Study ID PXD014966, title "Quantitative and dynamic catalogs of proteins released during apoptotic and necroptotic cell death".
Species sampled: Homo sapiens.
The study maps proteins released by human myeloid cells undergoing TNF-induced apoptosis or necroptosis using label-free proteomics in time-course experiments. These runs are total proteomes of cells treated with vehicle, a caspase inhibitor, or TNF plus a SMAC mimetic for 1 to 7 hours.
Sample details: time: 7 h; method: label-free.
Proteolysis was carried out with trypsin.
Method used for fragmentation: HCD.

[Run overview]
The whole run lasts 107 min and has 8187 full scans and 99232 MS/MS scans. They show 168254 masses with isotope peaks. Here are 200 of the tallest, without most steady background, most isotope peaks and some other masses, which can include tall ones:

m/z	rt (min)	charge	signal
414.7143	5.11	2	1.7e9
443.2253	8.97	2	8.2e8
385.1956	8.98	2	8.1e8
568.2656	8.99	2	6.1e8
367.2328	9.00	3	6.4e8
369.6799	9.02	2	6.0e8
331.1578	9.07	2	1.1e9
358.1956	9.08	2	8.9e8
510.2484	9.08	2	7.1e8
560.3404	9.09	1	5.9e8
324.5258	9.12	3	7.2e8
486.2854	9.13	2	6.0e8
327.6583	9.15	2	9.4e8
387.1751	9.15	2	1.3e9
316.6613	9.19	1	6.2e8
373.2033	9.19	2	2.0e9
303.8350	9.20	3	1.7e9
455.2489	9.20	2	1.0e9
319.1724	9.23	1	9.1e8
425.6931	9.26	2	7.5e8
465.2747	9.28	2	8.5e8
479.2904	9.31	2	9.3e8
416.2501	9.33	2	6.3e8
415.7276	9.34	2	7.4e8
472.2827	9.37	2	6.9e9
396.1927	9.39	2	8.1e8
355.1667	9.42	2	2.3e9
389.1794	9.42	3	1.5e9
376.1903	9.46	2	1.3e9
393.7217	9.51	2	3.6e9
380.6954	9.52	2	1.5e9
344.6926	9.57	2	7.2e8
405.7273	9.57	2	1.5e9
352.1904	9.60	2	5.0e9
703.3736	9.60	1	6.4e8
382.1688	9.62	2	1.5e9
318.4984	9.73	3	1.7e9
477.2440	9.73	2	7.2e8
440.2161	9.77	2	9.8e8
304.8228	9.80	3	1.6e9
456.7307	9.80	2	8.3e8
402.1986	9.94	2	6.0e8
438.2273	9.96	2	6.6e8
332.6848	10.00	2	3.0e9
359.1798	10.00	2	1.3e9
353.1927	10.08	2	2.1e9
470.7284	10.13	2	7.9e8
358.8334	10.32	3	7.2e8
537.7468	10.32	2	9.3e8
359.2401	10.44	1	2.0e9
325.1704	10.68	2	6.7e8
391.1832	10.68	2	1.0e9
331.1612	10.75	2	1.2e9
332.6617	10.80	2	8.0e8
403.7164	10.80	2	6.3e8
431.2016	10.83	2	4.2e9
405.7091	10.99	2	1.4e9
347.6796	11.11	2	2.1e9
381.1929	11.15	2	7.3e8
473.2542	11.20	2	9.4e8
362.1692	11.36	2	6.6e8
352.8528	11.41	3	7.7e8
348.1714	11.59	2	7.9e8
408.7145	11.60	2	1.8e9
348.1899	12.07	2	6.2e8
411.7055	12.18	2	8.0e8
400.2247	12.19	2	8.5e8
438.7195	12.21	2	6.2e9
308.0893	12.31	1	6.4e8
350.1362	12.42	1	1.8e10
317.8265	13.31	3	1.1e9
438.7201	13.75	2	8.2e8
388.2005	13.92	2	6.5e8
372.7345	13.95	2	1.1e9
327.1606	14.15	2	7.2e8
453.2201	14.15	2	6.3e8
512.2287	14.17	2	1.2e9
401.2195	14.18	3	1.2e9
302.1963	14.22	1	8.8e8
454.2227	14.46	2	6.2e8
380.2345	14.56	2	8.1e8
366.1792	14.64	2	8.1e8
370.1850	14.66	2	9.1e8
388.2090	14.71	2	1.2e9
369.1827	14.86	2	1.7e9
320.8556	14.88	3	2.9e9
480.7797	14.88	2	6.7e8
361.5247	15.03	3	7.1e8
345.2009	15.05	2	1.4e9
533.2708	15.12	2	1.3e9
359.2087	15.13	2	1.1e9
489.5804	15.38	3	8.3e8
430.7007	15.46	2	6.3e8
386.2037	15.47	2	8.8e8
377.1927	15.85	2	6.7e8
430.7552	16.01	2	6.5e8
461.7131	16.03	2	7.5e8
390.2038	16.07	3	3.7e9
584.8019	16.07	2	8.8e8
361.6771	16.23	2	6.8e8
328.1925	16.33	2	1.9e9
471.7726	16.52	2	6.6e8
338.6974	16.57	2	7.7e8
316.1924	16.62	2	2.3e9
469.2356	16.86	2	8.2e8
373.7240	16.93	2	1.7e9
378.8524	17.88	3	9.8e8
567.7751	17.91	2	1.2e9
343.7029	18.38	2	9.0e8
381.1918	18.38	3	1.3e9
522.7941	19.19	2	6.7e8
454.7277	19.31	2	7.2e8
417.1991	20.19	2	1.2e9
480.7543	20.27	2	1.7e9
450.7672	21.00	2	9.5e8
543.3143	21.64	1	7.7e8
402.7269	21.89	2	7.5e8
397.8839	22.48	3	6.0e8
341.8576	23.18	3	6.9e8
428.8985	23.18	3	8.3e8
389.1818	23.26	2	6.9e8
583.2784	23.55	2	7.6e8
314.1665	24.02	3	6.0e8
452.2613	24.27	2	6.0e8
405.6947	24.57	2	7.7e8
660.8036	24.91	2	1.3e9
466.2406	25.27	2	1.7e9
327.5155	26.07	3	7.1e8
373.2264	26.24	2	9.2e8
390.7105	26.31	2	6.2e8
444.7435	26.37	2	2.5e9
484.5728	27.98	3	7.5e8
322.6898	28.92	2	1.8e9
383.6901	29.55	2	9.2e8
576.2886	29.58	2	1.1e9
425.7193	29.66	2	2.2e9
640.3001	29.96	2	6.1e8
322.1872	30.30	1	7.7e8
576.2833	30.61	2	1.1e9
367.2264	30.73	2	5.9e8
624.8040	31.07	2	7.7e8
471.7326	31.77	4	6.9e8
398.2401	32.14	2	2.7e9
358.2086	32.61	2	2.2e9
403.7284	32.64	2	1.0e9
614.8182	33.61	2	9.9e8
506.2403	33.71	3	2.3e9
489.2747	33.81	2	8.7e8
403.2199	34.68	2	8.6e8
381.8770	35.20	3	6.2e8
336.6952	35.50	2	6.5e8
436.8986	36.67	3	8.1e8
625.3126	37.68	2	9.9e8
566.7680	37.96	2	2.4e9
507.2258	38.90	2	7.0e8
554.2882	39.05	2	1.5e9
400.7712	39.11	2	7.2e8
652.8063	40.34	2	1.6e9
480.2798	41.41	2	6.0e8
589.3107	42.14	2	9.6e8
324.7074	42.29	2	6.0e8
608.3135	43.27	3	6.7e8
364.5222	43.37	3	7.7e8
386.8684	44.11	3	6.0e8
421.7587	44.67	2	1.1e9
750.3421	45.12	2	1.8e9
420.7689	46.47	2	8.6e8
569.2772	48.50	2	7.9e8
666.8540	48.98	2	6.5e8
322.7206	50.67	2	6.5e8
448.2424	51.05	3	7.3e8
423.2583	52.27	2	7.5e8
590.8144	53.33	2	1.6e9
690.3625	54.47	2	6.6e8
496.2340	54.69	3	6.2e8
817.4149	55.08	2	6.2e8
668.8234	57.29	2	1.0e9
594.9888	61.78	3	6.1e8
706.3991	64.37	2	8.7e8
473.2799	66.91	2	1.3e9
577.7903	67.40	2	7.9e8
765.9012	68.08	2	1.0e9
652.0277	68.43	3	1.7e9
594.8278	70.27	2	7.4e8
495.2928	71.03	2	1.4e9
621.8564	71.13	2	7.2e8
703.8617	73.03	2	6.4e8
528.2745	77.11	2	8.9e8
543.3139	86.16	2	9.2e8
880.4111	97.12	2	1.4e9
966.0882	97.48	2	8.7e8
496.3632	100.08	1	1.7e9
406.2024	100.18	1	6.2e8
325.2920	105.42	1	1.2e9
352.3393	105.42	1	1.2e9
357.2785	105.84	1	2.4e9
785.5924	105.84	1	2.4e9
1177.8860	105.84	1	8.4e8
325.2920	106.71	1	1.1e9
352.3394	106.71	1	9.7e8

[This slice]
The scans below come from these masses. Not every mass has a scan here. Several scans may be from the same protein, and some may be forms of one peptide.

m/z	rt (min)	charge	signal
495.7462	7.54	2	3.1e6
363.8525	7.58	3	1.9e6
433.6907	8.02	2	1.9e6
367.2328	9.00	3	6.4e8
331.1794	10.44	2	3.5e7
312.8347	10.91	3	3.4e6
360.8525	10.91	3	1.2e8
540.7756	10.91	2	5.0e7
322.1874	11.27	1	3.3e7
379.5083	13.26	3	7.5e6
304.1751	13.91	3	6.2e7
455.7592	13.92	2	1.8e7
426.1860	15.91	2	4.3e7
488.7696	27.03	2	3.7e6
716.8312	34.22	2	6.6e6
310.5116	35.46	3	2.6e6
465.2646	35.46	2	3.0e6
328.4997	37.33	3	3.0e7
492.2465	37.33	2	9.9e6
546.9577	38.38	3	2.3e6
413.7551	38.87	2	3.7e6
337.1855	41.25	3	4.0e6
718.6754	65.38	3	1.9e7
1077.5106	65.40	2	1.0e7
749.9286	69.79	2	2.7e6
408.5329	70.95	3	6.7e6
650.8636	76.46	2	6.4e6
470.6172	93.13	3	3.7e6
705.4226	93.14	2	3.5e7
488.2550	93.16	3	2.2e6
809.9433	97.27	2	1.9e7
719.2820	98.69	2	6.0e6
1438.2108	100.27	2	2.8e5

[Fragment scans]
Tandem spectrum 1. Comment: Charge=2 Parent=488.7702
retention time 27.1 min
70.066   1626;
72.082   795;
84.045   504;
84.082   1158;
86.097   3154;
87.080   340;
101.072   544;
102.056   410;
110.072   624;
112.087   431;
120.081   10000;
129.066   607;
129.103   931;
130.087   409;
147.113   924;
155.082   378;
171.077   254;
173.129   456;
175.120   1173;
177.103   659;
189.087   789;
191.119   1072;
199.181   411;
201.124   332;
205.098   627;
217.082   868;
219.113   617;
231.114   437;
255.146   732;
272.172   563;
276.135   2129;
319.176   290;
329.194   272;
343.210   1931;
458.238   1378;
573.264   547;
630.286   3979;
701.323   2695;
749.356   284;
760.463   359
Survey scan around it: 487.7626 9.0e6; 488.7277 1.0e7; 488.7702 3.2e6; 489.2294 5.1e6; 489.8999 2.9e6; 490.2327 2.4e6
Assigned peaks:
y1 +K 147.113
y7 760.463
b2 +SE 217.082
y1-H2O 129.103
y1-NH3 130.087
a2 189.087
Imm-V 72.082
Imm-E-H2O 84.045
Imm-K-NH3 84.082
Imm-L/I 86.097
Imm-Q 101.072
Imm-E 102.056
Best candidate: SEAIQVTTK
How sure: 0.90
Protein: Dihydroxyacetone phosphate acyltransferase (GNPAT, O15228)

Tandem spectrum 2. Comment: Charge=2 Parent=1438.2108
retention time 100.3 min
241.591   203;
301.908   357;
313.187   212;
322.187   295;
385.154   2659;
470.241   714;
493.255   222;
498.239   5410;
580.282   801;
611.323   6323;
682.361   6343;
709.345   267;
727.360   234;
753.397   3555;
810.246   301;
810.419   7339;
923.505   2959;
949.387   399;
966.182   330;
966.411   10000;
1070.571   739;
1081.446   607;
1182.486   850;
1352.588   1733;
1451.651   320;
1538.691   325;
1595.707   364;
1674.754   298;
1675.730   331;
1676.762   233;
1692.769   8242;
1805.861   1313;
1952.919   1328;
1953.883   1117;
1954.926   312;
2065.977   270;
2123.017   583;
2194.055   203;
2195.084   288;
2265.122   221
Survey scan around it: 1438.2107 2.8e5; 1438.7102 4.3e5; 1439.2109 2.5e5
Assigned peaks:
y2 +FR 322.187
y4 +GN 493.255
y5 +S 580.282
y8 +PC(cam)E 966.411
y9 +D 1081.446
y10 +T 1182.486
y12 +GI 1352.588
y13 +V 1451.651
y14 +S 1538.691
y15 +G 1595.707
y16 +P 1692.769
y17 +L 1805.861
y18 +F 1952.919
y19 +L 2065.977
y20 +G 2123.017
y21 +A 2194.055
y22 +A 2265.122
b3 +C(pyrocam)LQ 385.154
b4 +I 498.239
b5 +L 611.323
b6 +A 682.361
b7 +A 753.397
b8 +G 810.419
b9 +L 923.505
b10 +F 1070.571
y8-NH3 949.387
y16-H2O 1674.754
y16-NH3 1675.730
a4 470.241
internal LAAG 313.187
Best candidate: C(pyrocam)LQILAAGLFLPGSVGITDPC(cam)ESGNFR
How sure: 0.70
Not ruled out: something else 0.30
Protein: Interleukin enhancer-binding factor 2 (ILF2, Q12905), if the peptide is right

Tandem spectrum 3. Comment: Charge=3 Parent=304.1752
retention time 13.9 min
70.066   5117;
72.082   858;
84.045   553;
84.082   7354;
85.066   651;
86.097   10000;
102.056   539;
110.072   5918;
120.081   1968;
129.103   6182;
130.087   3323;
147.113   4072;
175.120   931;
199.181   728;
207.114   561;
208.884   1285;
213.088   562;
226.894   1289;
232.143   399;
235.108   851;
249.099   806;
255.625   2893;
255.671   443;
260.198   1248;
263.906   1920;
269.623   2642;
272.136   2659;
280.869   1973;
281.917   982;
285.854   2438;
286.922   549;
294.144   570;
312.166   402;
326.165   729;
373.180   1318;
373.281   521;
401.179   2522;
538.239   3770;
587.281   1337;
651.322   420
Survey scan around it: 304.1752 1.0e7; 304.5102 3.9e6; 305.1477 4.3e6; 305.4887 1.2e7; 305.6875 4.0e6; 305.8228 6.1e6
Assigned peaks:
y1 +K 147.113
y2 +L 260.198
y3 +L 373.281
b2 +RD 272.136
b3 +E 401.179
b4 +H 538.239
b4++ 269.623
b5 +L 651.322
b5++ 326.165
y1-H2O 129.103
y1-NH3 130.087
a3 373.180
Imm-E-H2O 84.045
Imm-K-NH3 84.082
Imm-L/I 86.097
Imm-E 102.056
Imm-H 110.072
Best candidate: RDEHLLK
How sure: 0.99
Protein: Importin subunit alpha-4 (KPNA3, O00505) (or a close relative)

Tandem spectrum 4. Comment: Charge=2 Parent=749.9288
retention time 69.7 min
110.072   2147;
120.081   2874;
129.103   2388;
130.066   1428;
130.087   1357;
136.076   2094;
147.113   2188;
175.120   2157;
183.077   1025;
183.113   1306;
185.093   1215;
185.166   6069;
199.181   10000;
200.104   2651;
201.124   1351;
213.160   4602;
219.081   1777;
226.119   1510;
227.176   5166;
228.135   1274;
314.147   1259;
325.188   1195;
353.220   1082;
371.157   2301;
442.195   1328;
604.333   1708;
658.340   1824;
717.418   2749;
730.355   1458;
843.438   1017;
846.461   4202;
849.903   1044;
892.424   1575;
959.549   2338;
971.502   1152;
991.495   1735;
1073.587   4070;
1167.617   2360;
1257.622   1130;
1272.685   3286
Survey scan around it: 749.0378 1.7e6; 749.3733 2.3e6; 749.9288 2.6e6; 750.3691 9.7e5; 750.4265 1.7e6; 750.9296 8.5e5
Assigned peaks:
y1 +K 147.113
y5 604.333
y6 +L 717.418
y7 +E 846.461
y8 +L 959.549
y9 +N 1073.587
y11 +AQ 1272.685
b2 +LI 227.176
y1-H2O 129.103
y1-NH3 130.087
a2 199.181
internal AQN 314.147
Best candidate: LIAQNLELNETIK
How sure: 0.99
Protein: Kinesin-like protein KIF11 (KIF11, P52732)

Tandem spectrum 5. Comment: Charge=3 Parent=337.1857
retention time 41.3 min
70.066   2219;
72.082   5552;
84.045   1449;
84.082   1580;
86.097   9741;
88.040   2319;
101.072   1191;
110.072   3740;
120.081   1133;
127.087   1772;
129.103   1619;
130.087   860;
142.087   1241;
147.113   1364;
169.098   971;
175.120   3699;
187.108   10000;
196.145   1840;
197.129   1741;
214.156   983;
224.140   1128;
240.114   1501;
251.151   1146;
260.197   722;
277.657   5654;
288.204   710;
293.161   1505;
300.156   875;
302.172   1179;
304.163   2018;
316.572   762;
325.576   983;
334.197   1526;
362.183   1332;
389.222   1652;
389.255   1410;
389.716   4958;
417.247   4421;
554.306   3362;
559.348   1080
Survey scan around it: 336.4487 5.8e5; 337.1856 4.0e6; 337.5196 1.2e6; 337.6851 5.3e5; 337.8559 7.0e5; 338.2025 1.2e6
Assigned peaks:
y1 +R 175.120
y2 +E 304.163
y3 +L 417.247
y4 +H 554.306
y4++ 277.657
y5++ +L 334.197
y6-H2O++ 389.222
y6-NH3++ 389.716
a1 88.040
a2 187.108
internal LH 251.151
Imm-V 72.082
Imm-E-H2O 84.045
Imm-L/I 86.097
Imm-Q 101.072
Imm-H 110.072
Best candidate: DVQLHLER
How sure: 0.99
Protein: Transcription initiation factor TFIID subunit 12 (TAF12, Q16514)

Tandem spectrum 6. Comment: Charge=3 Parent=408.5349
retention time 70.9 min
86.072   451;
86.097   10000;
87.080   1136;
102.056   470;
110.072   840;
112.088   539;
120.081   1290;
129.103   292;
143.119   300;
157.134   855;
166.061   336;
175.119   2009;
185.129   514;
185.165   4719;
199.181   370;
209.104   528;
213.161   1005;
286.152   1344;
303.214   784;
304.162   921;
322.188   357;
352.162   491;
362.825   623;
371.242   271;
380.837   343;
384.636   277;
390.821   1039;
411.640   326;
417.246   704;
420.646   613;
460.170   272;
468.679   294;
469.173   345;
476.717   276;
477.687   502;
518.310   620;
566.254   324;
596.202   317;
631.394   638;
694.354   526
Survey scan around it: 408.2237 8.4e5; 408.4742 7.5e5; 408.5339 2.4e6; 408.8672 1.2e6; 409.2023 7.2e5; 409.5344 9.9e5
Assigned peaks: none
Best candidate: none found

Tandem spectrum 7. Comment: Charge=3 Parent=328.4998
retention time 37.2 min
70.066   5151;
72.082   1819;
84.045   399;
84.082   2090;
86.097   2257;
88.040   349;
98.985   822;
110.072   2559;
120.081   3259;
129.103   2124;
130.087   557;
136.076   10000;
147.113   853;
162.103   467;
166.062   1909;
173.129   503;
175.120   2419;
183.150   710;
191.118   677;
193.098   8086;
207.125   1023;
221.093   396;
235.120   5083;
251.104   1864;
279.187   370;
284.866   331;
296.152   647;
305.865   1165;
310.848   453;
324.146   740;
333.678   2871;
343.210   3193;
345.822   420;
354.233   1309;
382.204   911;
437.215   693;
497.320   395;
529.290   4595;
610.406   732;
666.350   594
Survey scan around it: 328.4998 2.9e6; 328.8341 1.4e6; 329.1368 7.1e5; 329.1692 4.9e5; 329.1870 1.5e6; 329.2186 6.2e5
Assigned peaks:
y1 +R 175.120
y3 +PA 343.210
y4 +W 529.290
y5 +H 666.350
y5++ 333.678
y6++ +P 382.204
b2 +GY 221.093
a2 193.098
internal PH-CO 207.125
internal PH 235.120
internal HW-CO 296.152
internal HW 324.146
Imm-P 70.066
Imm-H 110.072
Imm-Y 136.076
Best candidate: GYPHWPAR
How sure: 0.99
Protein: Hepatoma-derived growth factor (HDGF, P51858) (or a close relative)

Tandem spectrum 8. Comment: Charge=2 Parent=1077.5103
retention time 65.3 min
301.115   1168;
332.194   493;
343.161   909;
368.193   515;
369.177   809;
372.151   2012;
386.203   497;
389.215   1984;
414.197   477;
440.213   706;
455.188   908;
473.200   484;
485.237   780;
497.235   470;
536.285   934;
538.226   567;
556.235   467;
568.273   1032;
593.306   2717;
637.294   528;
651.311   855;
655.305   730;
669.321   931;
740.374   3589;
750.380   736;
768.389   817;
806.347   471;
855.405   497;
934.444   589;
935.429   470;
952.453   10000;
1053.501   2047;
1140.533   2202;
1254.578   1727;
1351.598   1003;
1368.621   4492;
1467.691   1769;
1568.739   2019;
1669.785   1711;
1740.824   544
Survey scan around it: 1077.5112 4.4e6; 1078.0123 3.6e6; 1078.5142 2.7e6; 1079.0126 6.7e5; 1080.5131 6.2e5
Assigned peaks:
y3 +GQK 332.194
y4 +G 389.215
y5 +F 536.285
y6 +G 593.306
y7 +F 740.374
y8 +D 855.405
y9 +P 952.453
y10 +T 1053.501
y11 +S 1140.533
y12 +N 1254.578
y13 +N 1368.621
y14 +V 1467.691
y15 +T 1568.739
y16 +T 1669.785
y17 +A 1740.824
b4 343.161
b5 +A 414.197
b6 +A 485.237
y9-H2O 934.444
y9-NH3 935.429
y13-NH3 1351.598
b7-H2O 568.273
b8-H2O 669.321
b9-H2O 768.389
a5 386.203
internal GGDA 301.115
Best candidate: IGGDAATTVNNSTPDFGFGGQK
How sure: 0.99
Protein: Far upstream element-binding protein 2 (KHSRP, Q92945)

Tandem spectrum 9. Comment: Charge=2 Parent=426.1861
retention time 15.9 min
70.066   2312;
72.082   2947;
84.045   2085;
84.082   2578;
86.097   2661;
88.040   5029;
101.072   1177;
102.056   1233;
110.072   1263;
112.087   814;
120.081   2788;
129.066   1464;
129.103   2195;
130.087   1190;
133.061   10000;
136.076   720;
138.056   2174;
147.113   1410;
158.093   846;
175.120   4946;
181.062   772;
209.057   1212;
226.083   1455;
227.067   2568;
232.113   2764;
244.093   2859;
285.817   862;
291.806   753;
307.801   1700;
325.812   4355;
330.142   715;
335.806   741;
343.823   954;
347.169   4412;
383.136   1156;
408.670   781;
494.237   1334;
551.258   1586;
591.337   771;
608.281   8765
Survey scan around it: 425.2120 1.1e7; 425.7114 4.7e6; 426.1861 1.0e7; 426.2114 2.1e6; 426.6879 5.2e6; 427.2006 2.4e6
Assigned peaks:
y1 +R 175.120
y3 +GD 347.169
y4 +F 494.237
y5 +G 551.258
y6 +G 608.281
b2 +DQ 244.093
y1-NH3 158.093
y3-NH3 330.142
b2-H2O 226.083
b2-NH3 227.067
a1 88.040
Imm-Q-NH3 84.045
Imm-Q 101.072
Imm-R-NH3 112.087
Imm-F 120.081
Best candidate: DQGGFGDR
How sure: 0.99
Protein: Far upstream element-binding protein 2 (KHSRP, Q92945)

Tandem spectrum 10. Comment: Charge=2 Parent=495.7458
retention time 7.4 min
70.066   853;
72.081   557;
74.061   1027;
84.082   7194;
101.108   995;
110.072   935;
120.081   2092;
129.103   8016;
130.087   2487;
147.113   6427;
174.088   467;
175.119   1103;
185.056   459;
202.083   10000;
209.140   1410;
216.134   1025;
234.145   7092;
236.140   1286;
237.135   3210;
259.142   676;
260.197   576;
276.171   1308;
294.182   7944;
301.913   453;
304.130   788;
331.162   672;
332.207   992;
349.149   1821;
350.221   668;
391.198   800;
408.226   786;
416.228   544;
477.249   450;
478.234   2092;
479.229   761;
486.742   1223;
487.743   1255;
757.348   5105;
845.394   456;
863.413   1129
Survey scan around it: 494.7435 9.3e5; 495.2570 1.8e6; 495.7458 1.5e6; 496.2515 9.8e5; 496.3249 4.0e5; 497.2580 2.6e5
Assigned peaks:
y1 +K 147.113
y2 +S 234.145
b4 416.228
b7 +PED 757.348
y1-H2O 129.103
y1-NH3 130.087
y2-H2O 216.134
y3-H2O 331.162
a1 74.061
precursor-H2O++ 486.742
Imm-P 70.066
Imm-K-NH3 84.082
Imm-K 101.108
Best candidate: TGTRPEDSK
How sure: 0.90
Protein: Nucleoporin p58/p45 (NUP58, Q9BVL2)

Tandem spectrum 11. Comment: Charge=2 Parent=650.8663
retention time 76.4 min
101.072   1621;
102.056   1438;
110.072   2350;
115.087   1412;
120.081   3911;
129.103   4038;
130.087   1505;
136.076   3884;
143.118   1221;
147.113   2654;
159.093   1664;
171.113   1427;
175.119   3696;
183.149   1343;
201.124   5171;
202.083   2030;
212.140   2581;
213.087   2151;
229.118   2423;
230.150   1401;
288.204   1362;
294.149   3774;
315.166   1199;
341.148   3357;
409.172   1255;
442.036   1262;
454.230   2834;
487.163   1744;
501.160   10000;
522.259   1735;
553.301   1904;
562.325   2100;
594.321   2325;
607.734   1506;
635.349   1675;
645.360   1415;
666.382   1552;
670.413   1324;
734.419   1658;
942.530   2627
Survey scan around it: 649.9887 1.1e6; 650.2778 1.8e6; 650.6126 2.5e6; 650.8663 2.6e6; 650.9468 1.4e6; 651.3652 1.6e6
Assigned peaks:
y1 +K 147.113
y2 +M(ox) 294.149
y3 +D 409.172
y4 +L 522.259
y5 +I 635.349
y6 +V 734.419
y10++ 594.321
b4 454.230
b6 +LV 666.382
y1-H2O 129.103
y1-NH3 130.087
y2-CH4SO 230.150
y6-CH4SO 670.413
y10-CH4SO++ 562.325
a2 183.149
internal PDQ 341.148
internal PDQLV 553.301
Imm-Q 101.072
Best candidate: IPDQLVILDM(ox)K
How sure: 0.90
Protein: Transmembrane emp24 domain-containing protein 10 (TMED10, P49755)

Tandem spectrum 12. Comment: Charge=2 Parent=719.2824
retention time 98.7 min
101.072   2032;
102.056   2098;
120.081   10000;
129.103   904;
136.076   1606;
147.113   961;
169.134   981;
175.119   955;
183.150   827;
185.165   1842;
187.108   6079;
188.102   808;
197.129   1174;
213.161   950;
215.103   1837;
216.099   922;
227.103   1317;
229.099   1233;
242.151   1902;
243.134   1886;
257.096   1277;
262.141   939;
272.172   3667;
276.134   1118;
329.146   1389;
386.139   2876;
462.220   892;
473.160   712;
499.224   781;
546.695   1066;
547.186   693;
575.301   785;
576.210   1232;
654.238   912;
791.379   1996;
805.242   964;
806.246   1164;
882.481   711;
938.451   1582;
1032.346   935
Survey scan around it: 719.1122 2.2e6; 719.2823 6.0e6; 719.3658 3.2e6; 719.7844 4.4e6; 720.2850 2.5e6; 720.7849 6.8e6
Assigned peaks:
b2 +DV 215.103
b3 +N 329.146
b6 +FE(fe)F 805.242
y2-H2O 242.151
y2-NH3 243.134
a2 187.108
Imm-Q 101.072
Imm-E 102.056
Imm-F 120.081
Best candidate: DVNFEFPEFQL + an iron(III) ion in place of three protons (+52.911 Da) (site open)
How sure: 0.40
Not ruled out: something else 0.60
Protein: Small ribosomal subunit protein eS7 (RPS7, P62081), if the peptide is right

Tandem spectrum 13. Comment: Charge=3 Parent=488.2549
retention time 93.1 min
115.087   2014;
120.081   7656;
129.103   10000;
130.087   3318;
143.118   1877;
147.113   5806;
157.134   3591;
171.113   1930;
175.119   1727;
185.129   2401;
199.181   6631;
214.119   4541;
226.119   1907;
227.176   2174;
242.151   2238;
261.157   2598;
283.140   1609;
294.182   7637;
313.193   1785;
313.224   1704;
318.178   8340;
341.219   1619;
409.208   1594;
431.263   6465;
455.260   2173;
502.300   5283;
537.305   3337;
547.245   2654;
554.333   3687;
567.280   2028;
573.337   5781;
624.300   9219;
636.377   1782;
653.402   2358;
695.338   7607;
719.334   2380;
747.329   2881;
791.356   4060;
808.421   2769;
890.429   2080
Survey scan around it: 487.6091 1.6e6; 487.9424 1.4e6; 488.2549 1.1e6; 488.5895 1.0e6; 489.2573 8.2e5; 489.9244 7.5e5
Assigned peaks:
y1 +K 147.113
y2 +N 261.157
y3 +G 318.178
y4 +L 431.263
y5 +A 502.300
y6 +A 573.337
b2 +IL 227.176
b7 791.356
b8 +V 890.429
y1-H2O 129.103
y1-NH3 130.087
a2 199.181
internal AVA 242.151
Best candidate: ILPTLEAVAALGNK and an iron(III) ion in place of three protons (+52.911 Da), position not fixed by the fragments
How sure: 0.90
Protein: Interleukin enhancer-binding factor 2 (ILF2, Q12905)

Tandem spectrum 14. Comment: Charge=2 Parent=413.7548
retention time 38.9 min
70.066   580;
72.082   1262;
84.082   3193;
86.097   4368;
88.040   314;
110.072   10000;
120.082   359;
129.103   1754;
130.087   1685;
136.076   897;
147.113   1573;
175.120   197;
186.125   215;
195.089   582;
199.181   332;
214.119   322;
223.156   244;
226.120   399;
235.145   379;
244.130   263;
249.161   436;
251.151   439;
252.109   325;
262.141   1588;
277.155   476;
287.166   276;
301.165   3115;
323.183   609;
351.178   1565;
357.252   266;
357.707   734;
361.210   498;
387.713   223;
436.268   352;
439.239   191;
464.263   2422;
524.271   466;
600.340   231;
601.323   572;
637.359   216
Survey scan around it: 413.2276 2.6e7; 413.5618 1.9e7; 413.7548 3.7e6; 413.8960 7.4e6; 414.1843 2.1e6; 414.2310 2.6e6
Assigned peaks: none
Best candidate: no peptide assigned

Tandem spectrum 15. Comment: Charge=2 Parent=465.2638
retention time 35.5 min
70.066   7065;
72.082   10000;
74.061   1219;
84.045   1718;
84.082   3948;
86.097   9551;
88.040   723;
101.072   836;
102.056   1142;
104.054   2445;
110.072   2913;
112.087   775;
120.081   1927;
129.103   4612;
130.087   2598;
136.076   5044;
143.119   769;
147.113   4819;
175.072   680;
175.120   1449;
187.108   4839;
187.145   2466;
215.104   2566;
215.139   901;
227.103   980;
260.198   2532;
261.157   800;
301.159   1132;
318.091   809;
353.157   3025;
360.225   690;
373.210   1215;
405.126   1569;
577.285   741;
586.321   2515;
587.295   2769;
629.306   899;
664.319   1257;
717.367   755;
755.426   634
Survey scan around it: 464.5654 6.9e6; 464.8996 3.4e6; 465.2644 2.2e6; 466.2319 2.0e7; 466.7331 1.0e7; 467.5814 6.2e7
Assigned peaks:
y1 +K 147.113
b5 587.295
y1-H2O 129.103
y1-NH3 130.087
a1 88.040
Imm-P 70.066
Imm-V 72.082
Imm-K-NH3 84.082
Imm-R-NH3 112.087
Imm-F 120.081
Best candidate: DRPAFPVK
How sure: 0.90
Protein: Chromatin assembly factor 1 subunit A (CHAF1A, Q13111)
Probable co-eluting peptide: TNHIYVSSDDIK [z=3] - y2 260.198, b3 353.157, y5 577.285, b5 629.306, y6 664.319

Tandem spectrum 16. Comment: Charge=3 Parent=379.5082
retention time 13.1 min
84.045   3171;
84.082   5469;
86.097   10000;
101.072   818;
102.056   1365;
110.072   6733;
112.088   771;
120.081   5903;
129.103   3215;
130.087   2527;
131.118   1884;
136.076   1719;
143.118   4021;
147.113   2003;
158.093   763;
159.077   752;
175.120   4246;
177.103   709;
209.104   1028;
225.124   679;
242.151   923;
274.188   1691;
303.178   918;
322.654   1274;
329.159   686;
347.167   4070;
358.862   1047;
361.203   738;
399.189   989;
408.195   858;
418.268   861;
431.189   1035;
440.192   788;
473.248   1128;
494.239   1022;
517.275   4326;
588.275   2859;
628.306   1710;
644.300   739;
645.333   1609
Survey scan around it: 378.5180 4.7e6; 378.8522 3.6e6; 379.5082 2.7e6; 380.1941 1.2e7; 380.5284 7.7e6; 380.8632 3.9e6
Compared with scan 9, this peptide measures about 285.15 Da heavier. Recurring here: that scan's y1, y3 and y4.
Assigned peaks:
y1 +R 175.120
y3 +GD 347.167
y4 +F 494.239
y1-NH3 158.093
y3-H2O 329.159
a1 102.056
Imm-E-H2O 84.045
Imm-Q 101.072
Imm-R-NH3 112.088
Imm-F 120.081
Best candidate: ERDQGGFGDR
How sure: 0.90
Protein: Far upstream element-binding protein 2 (KHSRP, Q92945)

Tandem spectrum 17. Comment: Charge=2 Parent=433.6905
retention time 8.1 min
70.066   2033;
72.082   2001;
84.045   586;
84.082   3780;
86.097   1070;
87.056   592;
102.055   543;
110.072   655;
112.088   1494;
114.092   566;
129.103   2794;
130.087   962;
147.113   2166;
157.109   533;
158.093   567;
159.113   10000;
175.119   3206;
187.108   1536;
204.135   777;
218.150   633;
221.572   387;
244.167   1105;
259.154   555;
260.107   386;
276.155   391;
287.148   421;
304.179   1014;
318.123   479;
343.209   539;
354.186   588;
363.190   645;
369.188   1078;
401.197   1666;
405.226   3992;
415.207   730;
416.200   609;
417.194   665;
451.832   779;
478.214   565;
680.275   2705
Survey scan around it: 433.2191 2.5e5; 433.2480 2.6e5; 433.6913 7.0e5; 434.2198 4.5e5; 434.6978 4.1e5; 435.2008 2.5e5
Assigned peaks:
y1 +K 147.113
y2 +E 276.155
y3 +S 363.190
y4 +D 478.214
y6 +SD 680.275
b2 +SV 187.108
y1-H2O 129.103
y1-NH3 130.087
a2 159.113
Imm-V 72.082
Imm-E-H2O 84.045
Imm-K-NH3 84.082
Imm-E 102.055
Best candidate: SVSDDSEK
How sure: 0.99
Protein: Cullin-3 (CUL3, Q13618)

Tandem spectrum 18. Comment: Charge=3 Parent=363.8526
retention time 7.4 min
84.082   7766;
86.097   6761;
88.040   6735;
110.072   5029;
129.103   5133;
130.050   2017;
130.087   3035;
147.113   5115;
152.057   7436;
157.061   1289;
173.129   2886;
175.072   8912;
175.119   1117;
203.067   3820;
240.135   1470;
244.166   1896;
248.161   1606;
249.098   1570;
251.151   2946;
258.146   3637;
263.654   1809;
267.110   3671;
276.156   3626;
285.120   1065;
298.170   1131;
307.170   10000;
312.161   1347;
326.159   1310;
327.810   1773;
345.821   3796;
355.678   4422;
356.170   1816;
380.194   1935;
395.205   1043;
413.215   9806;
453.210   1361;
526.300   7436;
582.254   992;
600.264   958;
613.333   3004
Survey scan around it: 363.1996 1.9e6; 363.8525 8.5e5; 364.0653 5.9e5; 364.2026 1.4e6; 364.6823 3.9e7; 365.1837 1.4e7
Assigned peaks:
y1 +K 147.113
y2 +E 276.156
y3 +H 413.215
y4 +L 526.300
y4++ 263.654
y5 +S 613.333
y5++ 307.170
y1-H2O 129.103
y1-NH3 130.087
y2-H2O 258.146
y3-H2O 395.205
internal HE-H2O 249.098
internal LH 251.151
internal HE 267.110
internal LHE 380.194
Imm-K-NH3 84.082
Imm-L/I 86.097
Imm-H 110.072
Best candidate: SKEMSLHEK via the M+1 peak
How sure: 0.99
Protein: Transducin-like enhancer protein 1 (TLE1, Q04724)

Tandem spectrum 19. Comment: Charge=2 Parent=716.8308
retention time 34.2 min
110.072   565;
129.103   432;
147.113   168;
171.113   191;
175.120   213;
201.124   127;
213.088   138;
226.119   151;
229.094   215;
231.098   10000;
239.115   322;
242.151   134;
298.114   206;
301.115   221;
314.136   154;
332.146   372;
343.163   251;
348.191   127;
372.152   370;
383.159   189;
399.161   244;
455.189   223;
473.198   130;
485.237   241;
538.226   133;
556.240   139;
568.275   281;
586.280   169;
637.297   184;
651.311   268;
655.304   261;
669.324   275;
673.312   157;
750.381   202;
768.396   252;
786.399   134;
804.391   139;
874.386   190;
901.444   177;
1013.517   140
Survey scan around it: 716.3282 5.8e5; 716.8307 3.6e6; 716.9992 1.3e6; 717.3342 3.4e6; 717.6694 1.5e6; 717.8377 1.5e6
Relative to scan 8, the neutral mass is about 721.36 Da lighter. The peaks in common include scan 8's b4 and b6. Shifted by that mass: scan 8's y9 to 231.098 (y2 here), y10 to 332.146 (y3 here).
Assigned peaks:
y2 +PD 231.098
y3 +T 332.146
b2 +IG 171.113
b4 +GD 343.163
b6 +AA 485.237
b7 +T 586.280
b9 +TV 786.399
y2-H2O 213.088
y3-H2O 314.136
b7-H2O 568.275
b8-H2O 669.324
b9-H2O 768.396
internal TV 201.124
internal NN 229.094
internal GGDA 301.115
Best candidate: IGGDAATTVNNSTPD
How sure: 0.99
Protein: Far upstream element-binding protein 2 (KHSRP, Q92945)

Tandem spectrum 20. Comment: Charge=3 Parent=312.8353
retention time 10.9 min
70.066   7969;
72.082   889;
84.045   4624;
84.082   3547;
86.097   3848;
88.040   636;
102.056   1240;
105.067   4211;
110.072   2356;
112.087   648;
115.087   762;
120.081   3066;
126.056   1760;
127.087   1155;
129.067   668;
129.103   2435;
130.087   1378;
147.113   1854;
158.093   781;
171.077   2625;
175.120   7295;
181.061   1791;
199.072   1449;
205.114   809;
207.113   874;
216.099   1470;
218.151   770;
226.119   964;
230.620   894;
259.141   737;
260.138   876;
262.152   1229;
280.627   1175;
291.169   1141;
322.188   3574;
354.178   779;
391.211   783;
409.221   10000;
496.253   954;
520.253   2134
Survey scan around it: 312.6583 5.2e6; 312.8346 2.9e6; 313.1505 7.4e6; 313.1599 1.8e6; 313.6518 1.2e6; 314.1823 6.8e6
Assigned peaks:
y1 +K 147.113
y2 +A 218.151
b2 +PQ 226.119
b3 +Q 354.178
y1-H2O 129.103
y1-NH3 130.087
Imm-P 70.066
Imm-Q-NH3 84.045
Imm-K-NH3 84.082
Imm-L/I 86.097
Imm-D 88.040
Imm-H 110.072
Best candidate: PQQIDHAK
How sure: 0.30
Not ruled out: QKEQTFR 0.05; something else 0.65
Different peptides fit this precursor.
Protein: Far upstream element-binding protein 2 (KHSRP, Q92945), if the peptide is right

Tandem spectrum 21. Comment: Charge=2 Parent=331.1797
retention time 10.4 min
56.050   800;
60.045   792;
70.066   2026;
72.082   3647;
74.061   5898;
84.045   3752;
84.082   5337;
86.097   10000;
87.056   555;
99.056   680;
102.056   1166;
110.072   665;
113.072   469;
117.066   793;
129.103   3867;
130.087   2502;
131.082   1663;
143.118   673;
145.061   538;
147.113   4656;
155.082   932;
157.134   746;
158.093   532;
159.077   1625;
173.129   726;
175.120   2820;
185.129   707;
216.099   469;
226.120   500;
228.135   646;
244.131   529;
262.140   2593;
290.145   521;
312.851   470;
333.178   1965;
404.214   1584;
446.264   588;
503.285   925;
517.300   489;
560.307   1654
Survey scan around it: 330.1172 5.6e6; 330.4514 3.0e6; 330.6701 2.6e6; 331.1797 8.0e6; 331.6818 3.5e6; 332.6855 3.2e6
Assigned peaks:
y1 +K 147.113
y2 +D 262.140
y3 +A 333.178
y4 +L 446.264
y5 +G 503.285
y6 +G 560.307
b2 +TG 159.077
b3 +G 216.099
y1-H2O 129.103
y1-NH3 130.087
y2-H2O 244.131
a1 74.061
a2 131.082
internal LA-CO 157.134
internal LA 185.129
internal GGL 228.135
Imm-K-NH3 84.082
Imm-L/I 86.097
Best candidate: TGGLADK
How sure: 0.99
Protein: Kinesin-like protein KIF11 (KIF11, P52732)

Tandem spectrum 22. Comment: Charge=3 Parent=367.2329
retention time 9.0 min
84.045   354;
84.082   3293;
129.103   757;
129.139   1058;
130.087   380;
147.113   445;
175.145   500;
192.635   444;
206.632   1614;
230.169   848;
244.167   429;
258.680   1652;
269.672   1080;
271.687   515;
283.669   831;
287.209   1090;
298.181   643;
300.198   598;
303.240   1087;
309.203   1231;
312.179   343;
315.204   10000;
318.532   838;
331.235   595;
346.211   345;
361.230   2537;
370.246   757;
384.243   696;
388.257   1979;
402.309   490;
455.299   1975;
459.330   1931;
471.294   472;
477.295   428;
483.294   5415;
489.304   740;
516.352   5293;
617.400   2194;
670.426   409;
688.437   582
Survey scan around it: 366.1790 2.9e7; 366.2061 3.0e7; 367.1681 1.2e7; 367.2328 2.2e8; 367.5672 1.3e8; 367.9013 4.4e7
Assigned peaks: none
Best candidate: unidentified

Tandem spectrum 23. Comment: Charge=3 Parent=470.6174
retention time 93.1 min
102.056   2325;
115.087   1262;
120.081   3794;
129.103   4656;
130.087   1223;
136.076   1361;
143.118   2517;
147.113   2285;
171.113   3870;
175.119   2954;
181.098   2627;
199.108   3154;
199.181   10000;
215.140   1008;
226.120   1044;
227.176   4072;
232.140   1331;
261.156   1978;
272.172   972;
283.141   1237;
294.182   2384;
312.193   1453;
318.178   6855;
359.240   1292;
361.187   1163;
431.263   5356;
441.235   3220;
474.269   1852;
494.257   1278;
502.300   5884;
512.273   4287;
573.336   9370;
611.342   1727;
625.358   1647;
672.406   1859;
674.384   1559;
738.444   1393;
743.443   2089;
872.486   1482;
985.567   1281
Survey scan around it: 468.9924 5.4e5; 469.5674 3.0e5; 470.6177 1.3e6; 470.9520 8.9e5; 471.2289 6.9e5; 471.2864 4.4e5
Relative to scan 13, this peptide measures about 52.91 Da lighter. Recurring here: scan 13's b2, y1, y2, y3, y4, y5 and y6. Moved by the same mass: that scan's b7 to 738.444.
Assigned peaks:
y1 +K 147.113
y2 +N 261.156
y3 +G 318.178
y4 +L 431.263
y5 +A 502.300
y6 +A 573.336
y7 +V 672.406
y8 +A 743.443
y9 +E 872.486
y10 +L 985.567
b2 +IL 227.176
b7 738.444
y1-H2O 129.103
y1-NH3 130.087
a2 199.181
internal AV-CO 143.118
internal AV 171.113
internal PT-H2O 181.098
internal PT 199.108
internal TL 215.140
internal LPT-H2O 294.182
internal LPT 312.193
internal PTLE 441.235
internal PTLEA 512.273
internal PTLEAV 611.342
Imm-E 102.056
Best candidate: ILPTLEAVAALGNK
How sure: 0.99
Protein: Interleukin enhancer-binding factor 2 (ILF2, Q12905)

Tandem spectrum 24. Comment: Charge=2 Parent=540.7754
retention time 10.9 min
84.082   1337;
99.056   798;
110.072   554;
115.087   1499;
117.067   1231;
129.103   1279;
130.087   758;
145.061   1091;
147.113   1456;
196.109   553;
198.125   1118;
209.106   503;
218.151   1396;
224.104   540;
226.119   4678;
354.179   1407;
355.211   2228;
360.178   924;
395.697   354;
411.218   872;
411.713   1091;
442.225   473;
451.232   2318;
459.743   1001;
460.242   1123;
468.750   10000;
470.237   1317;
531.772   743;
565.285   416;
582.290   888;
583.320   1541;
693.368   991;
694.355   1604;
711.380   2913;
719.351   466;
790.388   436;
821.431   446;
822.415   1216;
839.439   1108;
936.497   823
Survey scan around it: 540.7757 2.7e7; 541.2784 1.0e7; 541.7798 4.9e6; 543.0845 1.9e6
Assigned peaks:
y1 +K 147.113
y2 +A 218.151
y3 +H 355.211
y4 +D 470.237
y5 +I 583.320
y6 +Q 711.380
y7 +Q 839.439
y8 +P 936.497
y8++ 468.750
b2 +GS 145.061
y1-H2O 129.103
y1-NH3 130.087
y6-H2O 693.368
y6-NH3 694.355
y7-H2O 821.431
y7-NH3 822.415
y7-H2O++ 411.218
y7-NH3++ 411.713
y8-H2O++ 459.743
y8-NH3++ 460.242
b3-H2O 224.104
a2 117.067
precursor-H2O++ 531.772
internal PQ-CO 198.125
internal HA 209.106
internal PQ 226.119
internal PQQ 354.179
internal PQQID 582.290
internal PQQIDH 719.351
Imm-K-NH3 84.082
Imm-H 110.072
Best candidate: GSPQQIDHAK
How sure: 0.99
Protein: Far upstream element-binding protein 2 (KHSRP, Q92945)

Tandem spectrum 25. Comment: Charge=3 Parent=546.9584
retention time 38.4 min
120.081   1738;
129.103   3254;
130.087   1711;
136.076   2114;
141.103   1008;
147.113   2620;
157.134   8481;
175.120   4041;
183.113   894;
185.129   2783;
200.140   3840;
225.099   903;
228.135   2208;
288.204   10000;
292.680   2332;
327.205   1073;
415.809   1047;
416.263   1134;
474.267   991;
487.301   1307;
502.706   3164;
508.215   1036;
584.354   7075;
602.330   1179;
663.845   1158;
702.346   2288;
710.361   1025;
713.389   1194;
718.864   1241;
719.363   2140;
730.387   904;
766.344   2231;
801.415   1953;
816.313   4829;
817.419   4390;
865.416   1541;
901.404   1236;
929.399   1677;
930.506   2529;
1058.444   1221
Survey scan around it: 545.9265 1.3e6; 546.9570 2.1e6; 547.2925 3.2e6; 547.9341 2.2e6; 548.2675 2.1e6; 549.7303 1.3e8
Assigned peaks:
y1 +R 175.120
y2 +L 288.204
y4 +AD 474.267
y5 +Q 602.330
y6 +Q 730.387
y7 +S 817.419
y8 +L 930.506
y12++ 663.845
b2 +AL 185.129
y13-H2O++ 718.864
y13-NH3++ 719.363
a2 157.134
internal SH 225.099
Best candidate: ALQTASHLSQQADLR
How sure: 0.99
Protein: Dolichyl-diphosphooligosaccharide--protein glycosyltransferase subunit 2 (RPN2, P04844)

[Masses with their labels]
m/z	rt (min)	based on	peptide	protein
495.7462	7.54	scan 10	TGTRPEDSK	NUP58
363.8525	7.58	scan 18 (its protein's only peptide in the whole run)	SKEMSLHEK via the M+1 peak	TLE1 (rests on one peptide)
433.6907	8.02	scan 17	SVSDDSEK	CUL3
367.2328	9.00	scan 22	unassigned	-
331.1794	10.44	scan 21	TGGLADK	KIF11
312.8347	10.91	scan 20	PQQIDHAK (only a guess)	KHSRP, if the peptide is right
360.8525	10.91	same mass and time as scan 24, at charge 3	GSPQQIDHAK	KHSRP
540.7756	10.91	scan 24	GSPQQIDHAK	KHSRP
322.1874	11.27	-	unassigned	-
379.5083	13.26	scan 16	ERDQGGFGDR	KHSRP
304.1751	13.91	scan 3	RDEHLLK	KPNA3 (or a close relative)
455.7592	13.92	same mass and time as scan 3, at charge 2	RDEHLLK	KPNA3 (or a close relative)
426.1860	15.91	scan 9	DQGGFGDR	KHSRP
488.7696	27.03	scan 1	SEAIQVTTK	GNPAT
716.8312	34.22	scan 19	IGGDAATTVNNSTPD	KHSRP
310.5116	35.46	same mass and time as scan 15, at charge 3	DRPAFPVK	CHAF1A
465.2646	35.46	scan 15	DRPAFPVK	CHAF1A
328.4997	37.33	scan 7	GYPHWPAR	HDGF (or a close relative)
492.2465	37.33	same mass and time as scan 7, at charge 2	GYPHWPAR	HDGF (or a close relative)
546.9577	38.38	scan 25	ALQTASHLSQQADLR	RPN2
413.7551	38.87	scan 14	unassigned	-
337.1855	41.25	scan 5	DVQLHLER	TAF12
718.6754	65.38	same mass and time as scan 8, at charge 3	IGGDAATTVNNSTPDFGFGGQK	KHSRP
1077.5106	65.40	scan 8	IGGDAATTVNNSTPDFGFGGQK	KHSRP
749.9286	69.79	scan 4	LIAQNLELNETIK	KIF11
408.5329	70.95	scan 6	unassigned	-
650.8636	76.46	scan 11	IPDQLVILDM(ox)K	TMED10
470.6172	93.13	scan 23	ILPTLEAVAALGNK	ILF2
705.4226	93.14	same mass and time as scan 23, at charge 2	ILPTLEAVAALGNK	ILF2
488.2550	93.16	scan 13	ILPTLEAVAALGNK and an iron(III) ion in place of three protons (+52.911 Da), position not fixed by the fragments	ILF2
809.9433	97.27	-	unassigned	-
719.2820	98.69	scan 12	DVNFEFPEFQL, carrying an iron(III) ion in place of three protons (+52.911 Da) at an undetermined site (only a guess)	RPS7, if the peptide is right
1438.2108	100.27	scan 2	C(pyrocam)LQILAAGLFLPGSVGITDPC(cam)ESGNFR (uncertain)	ILF2, if the peptide is right

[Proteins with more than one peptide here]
- Scans 4 and 21: 2 peptides of Kinesin-like protein KIF11 (KIF11, P52732). These scans cover residues 54-60 and 891-903 of its 1056 residues.
- Scans 8, 9, 16, 19 and 24: 5 peptides of Far upstream element-binding protein 2 (KHSRP, Q92945). These scans cover residues 88-109, 305-314 and 479-488 of its 711 residues. Scan 20 may belong here too.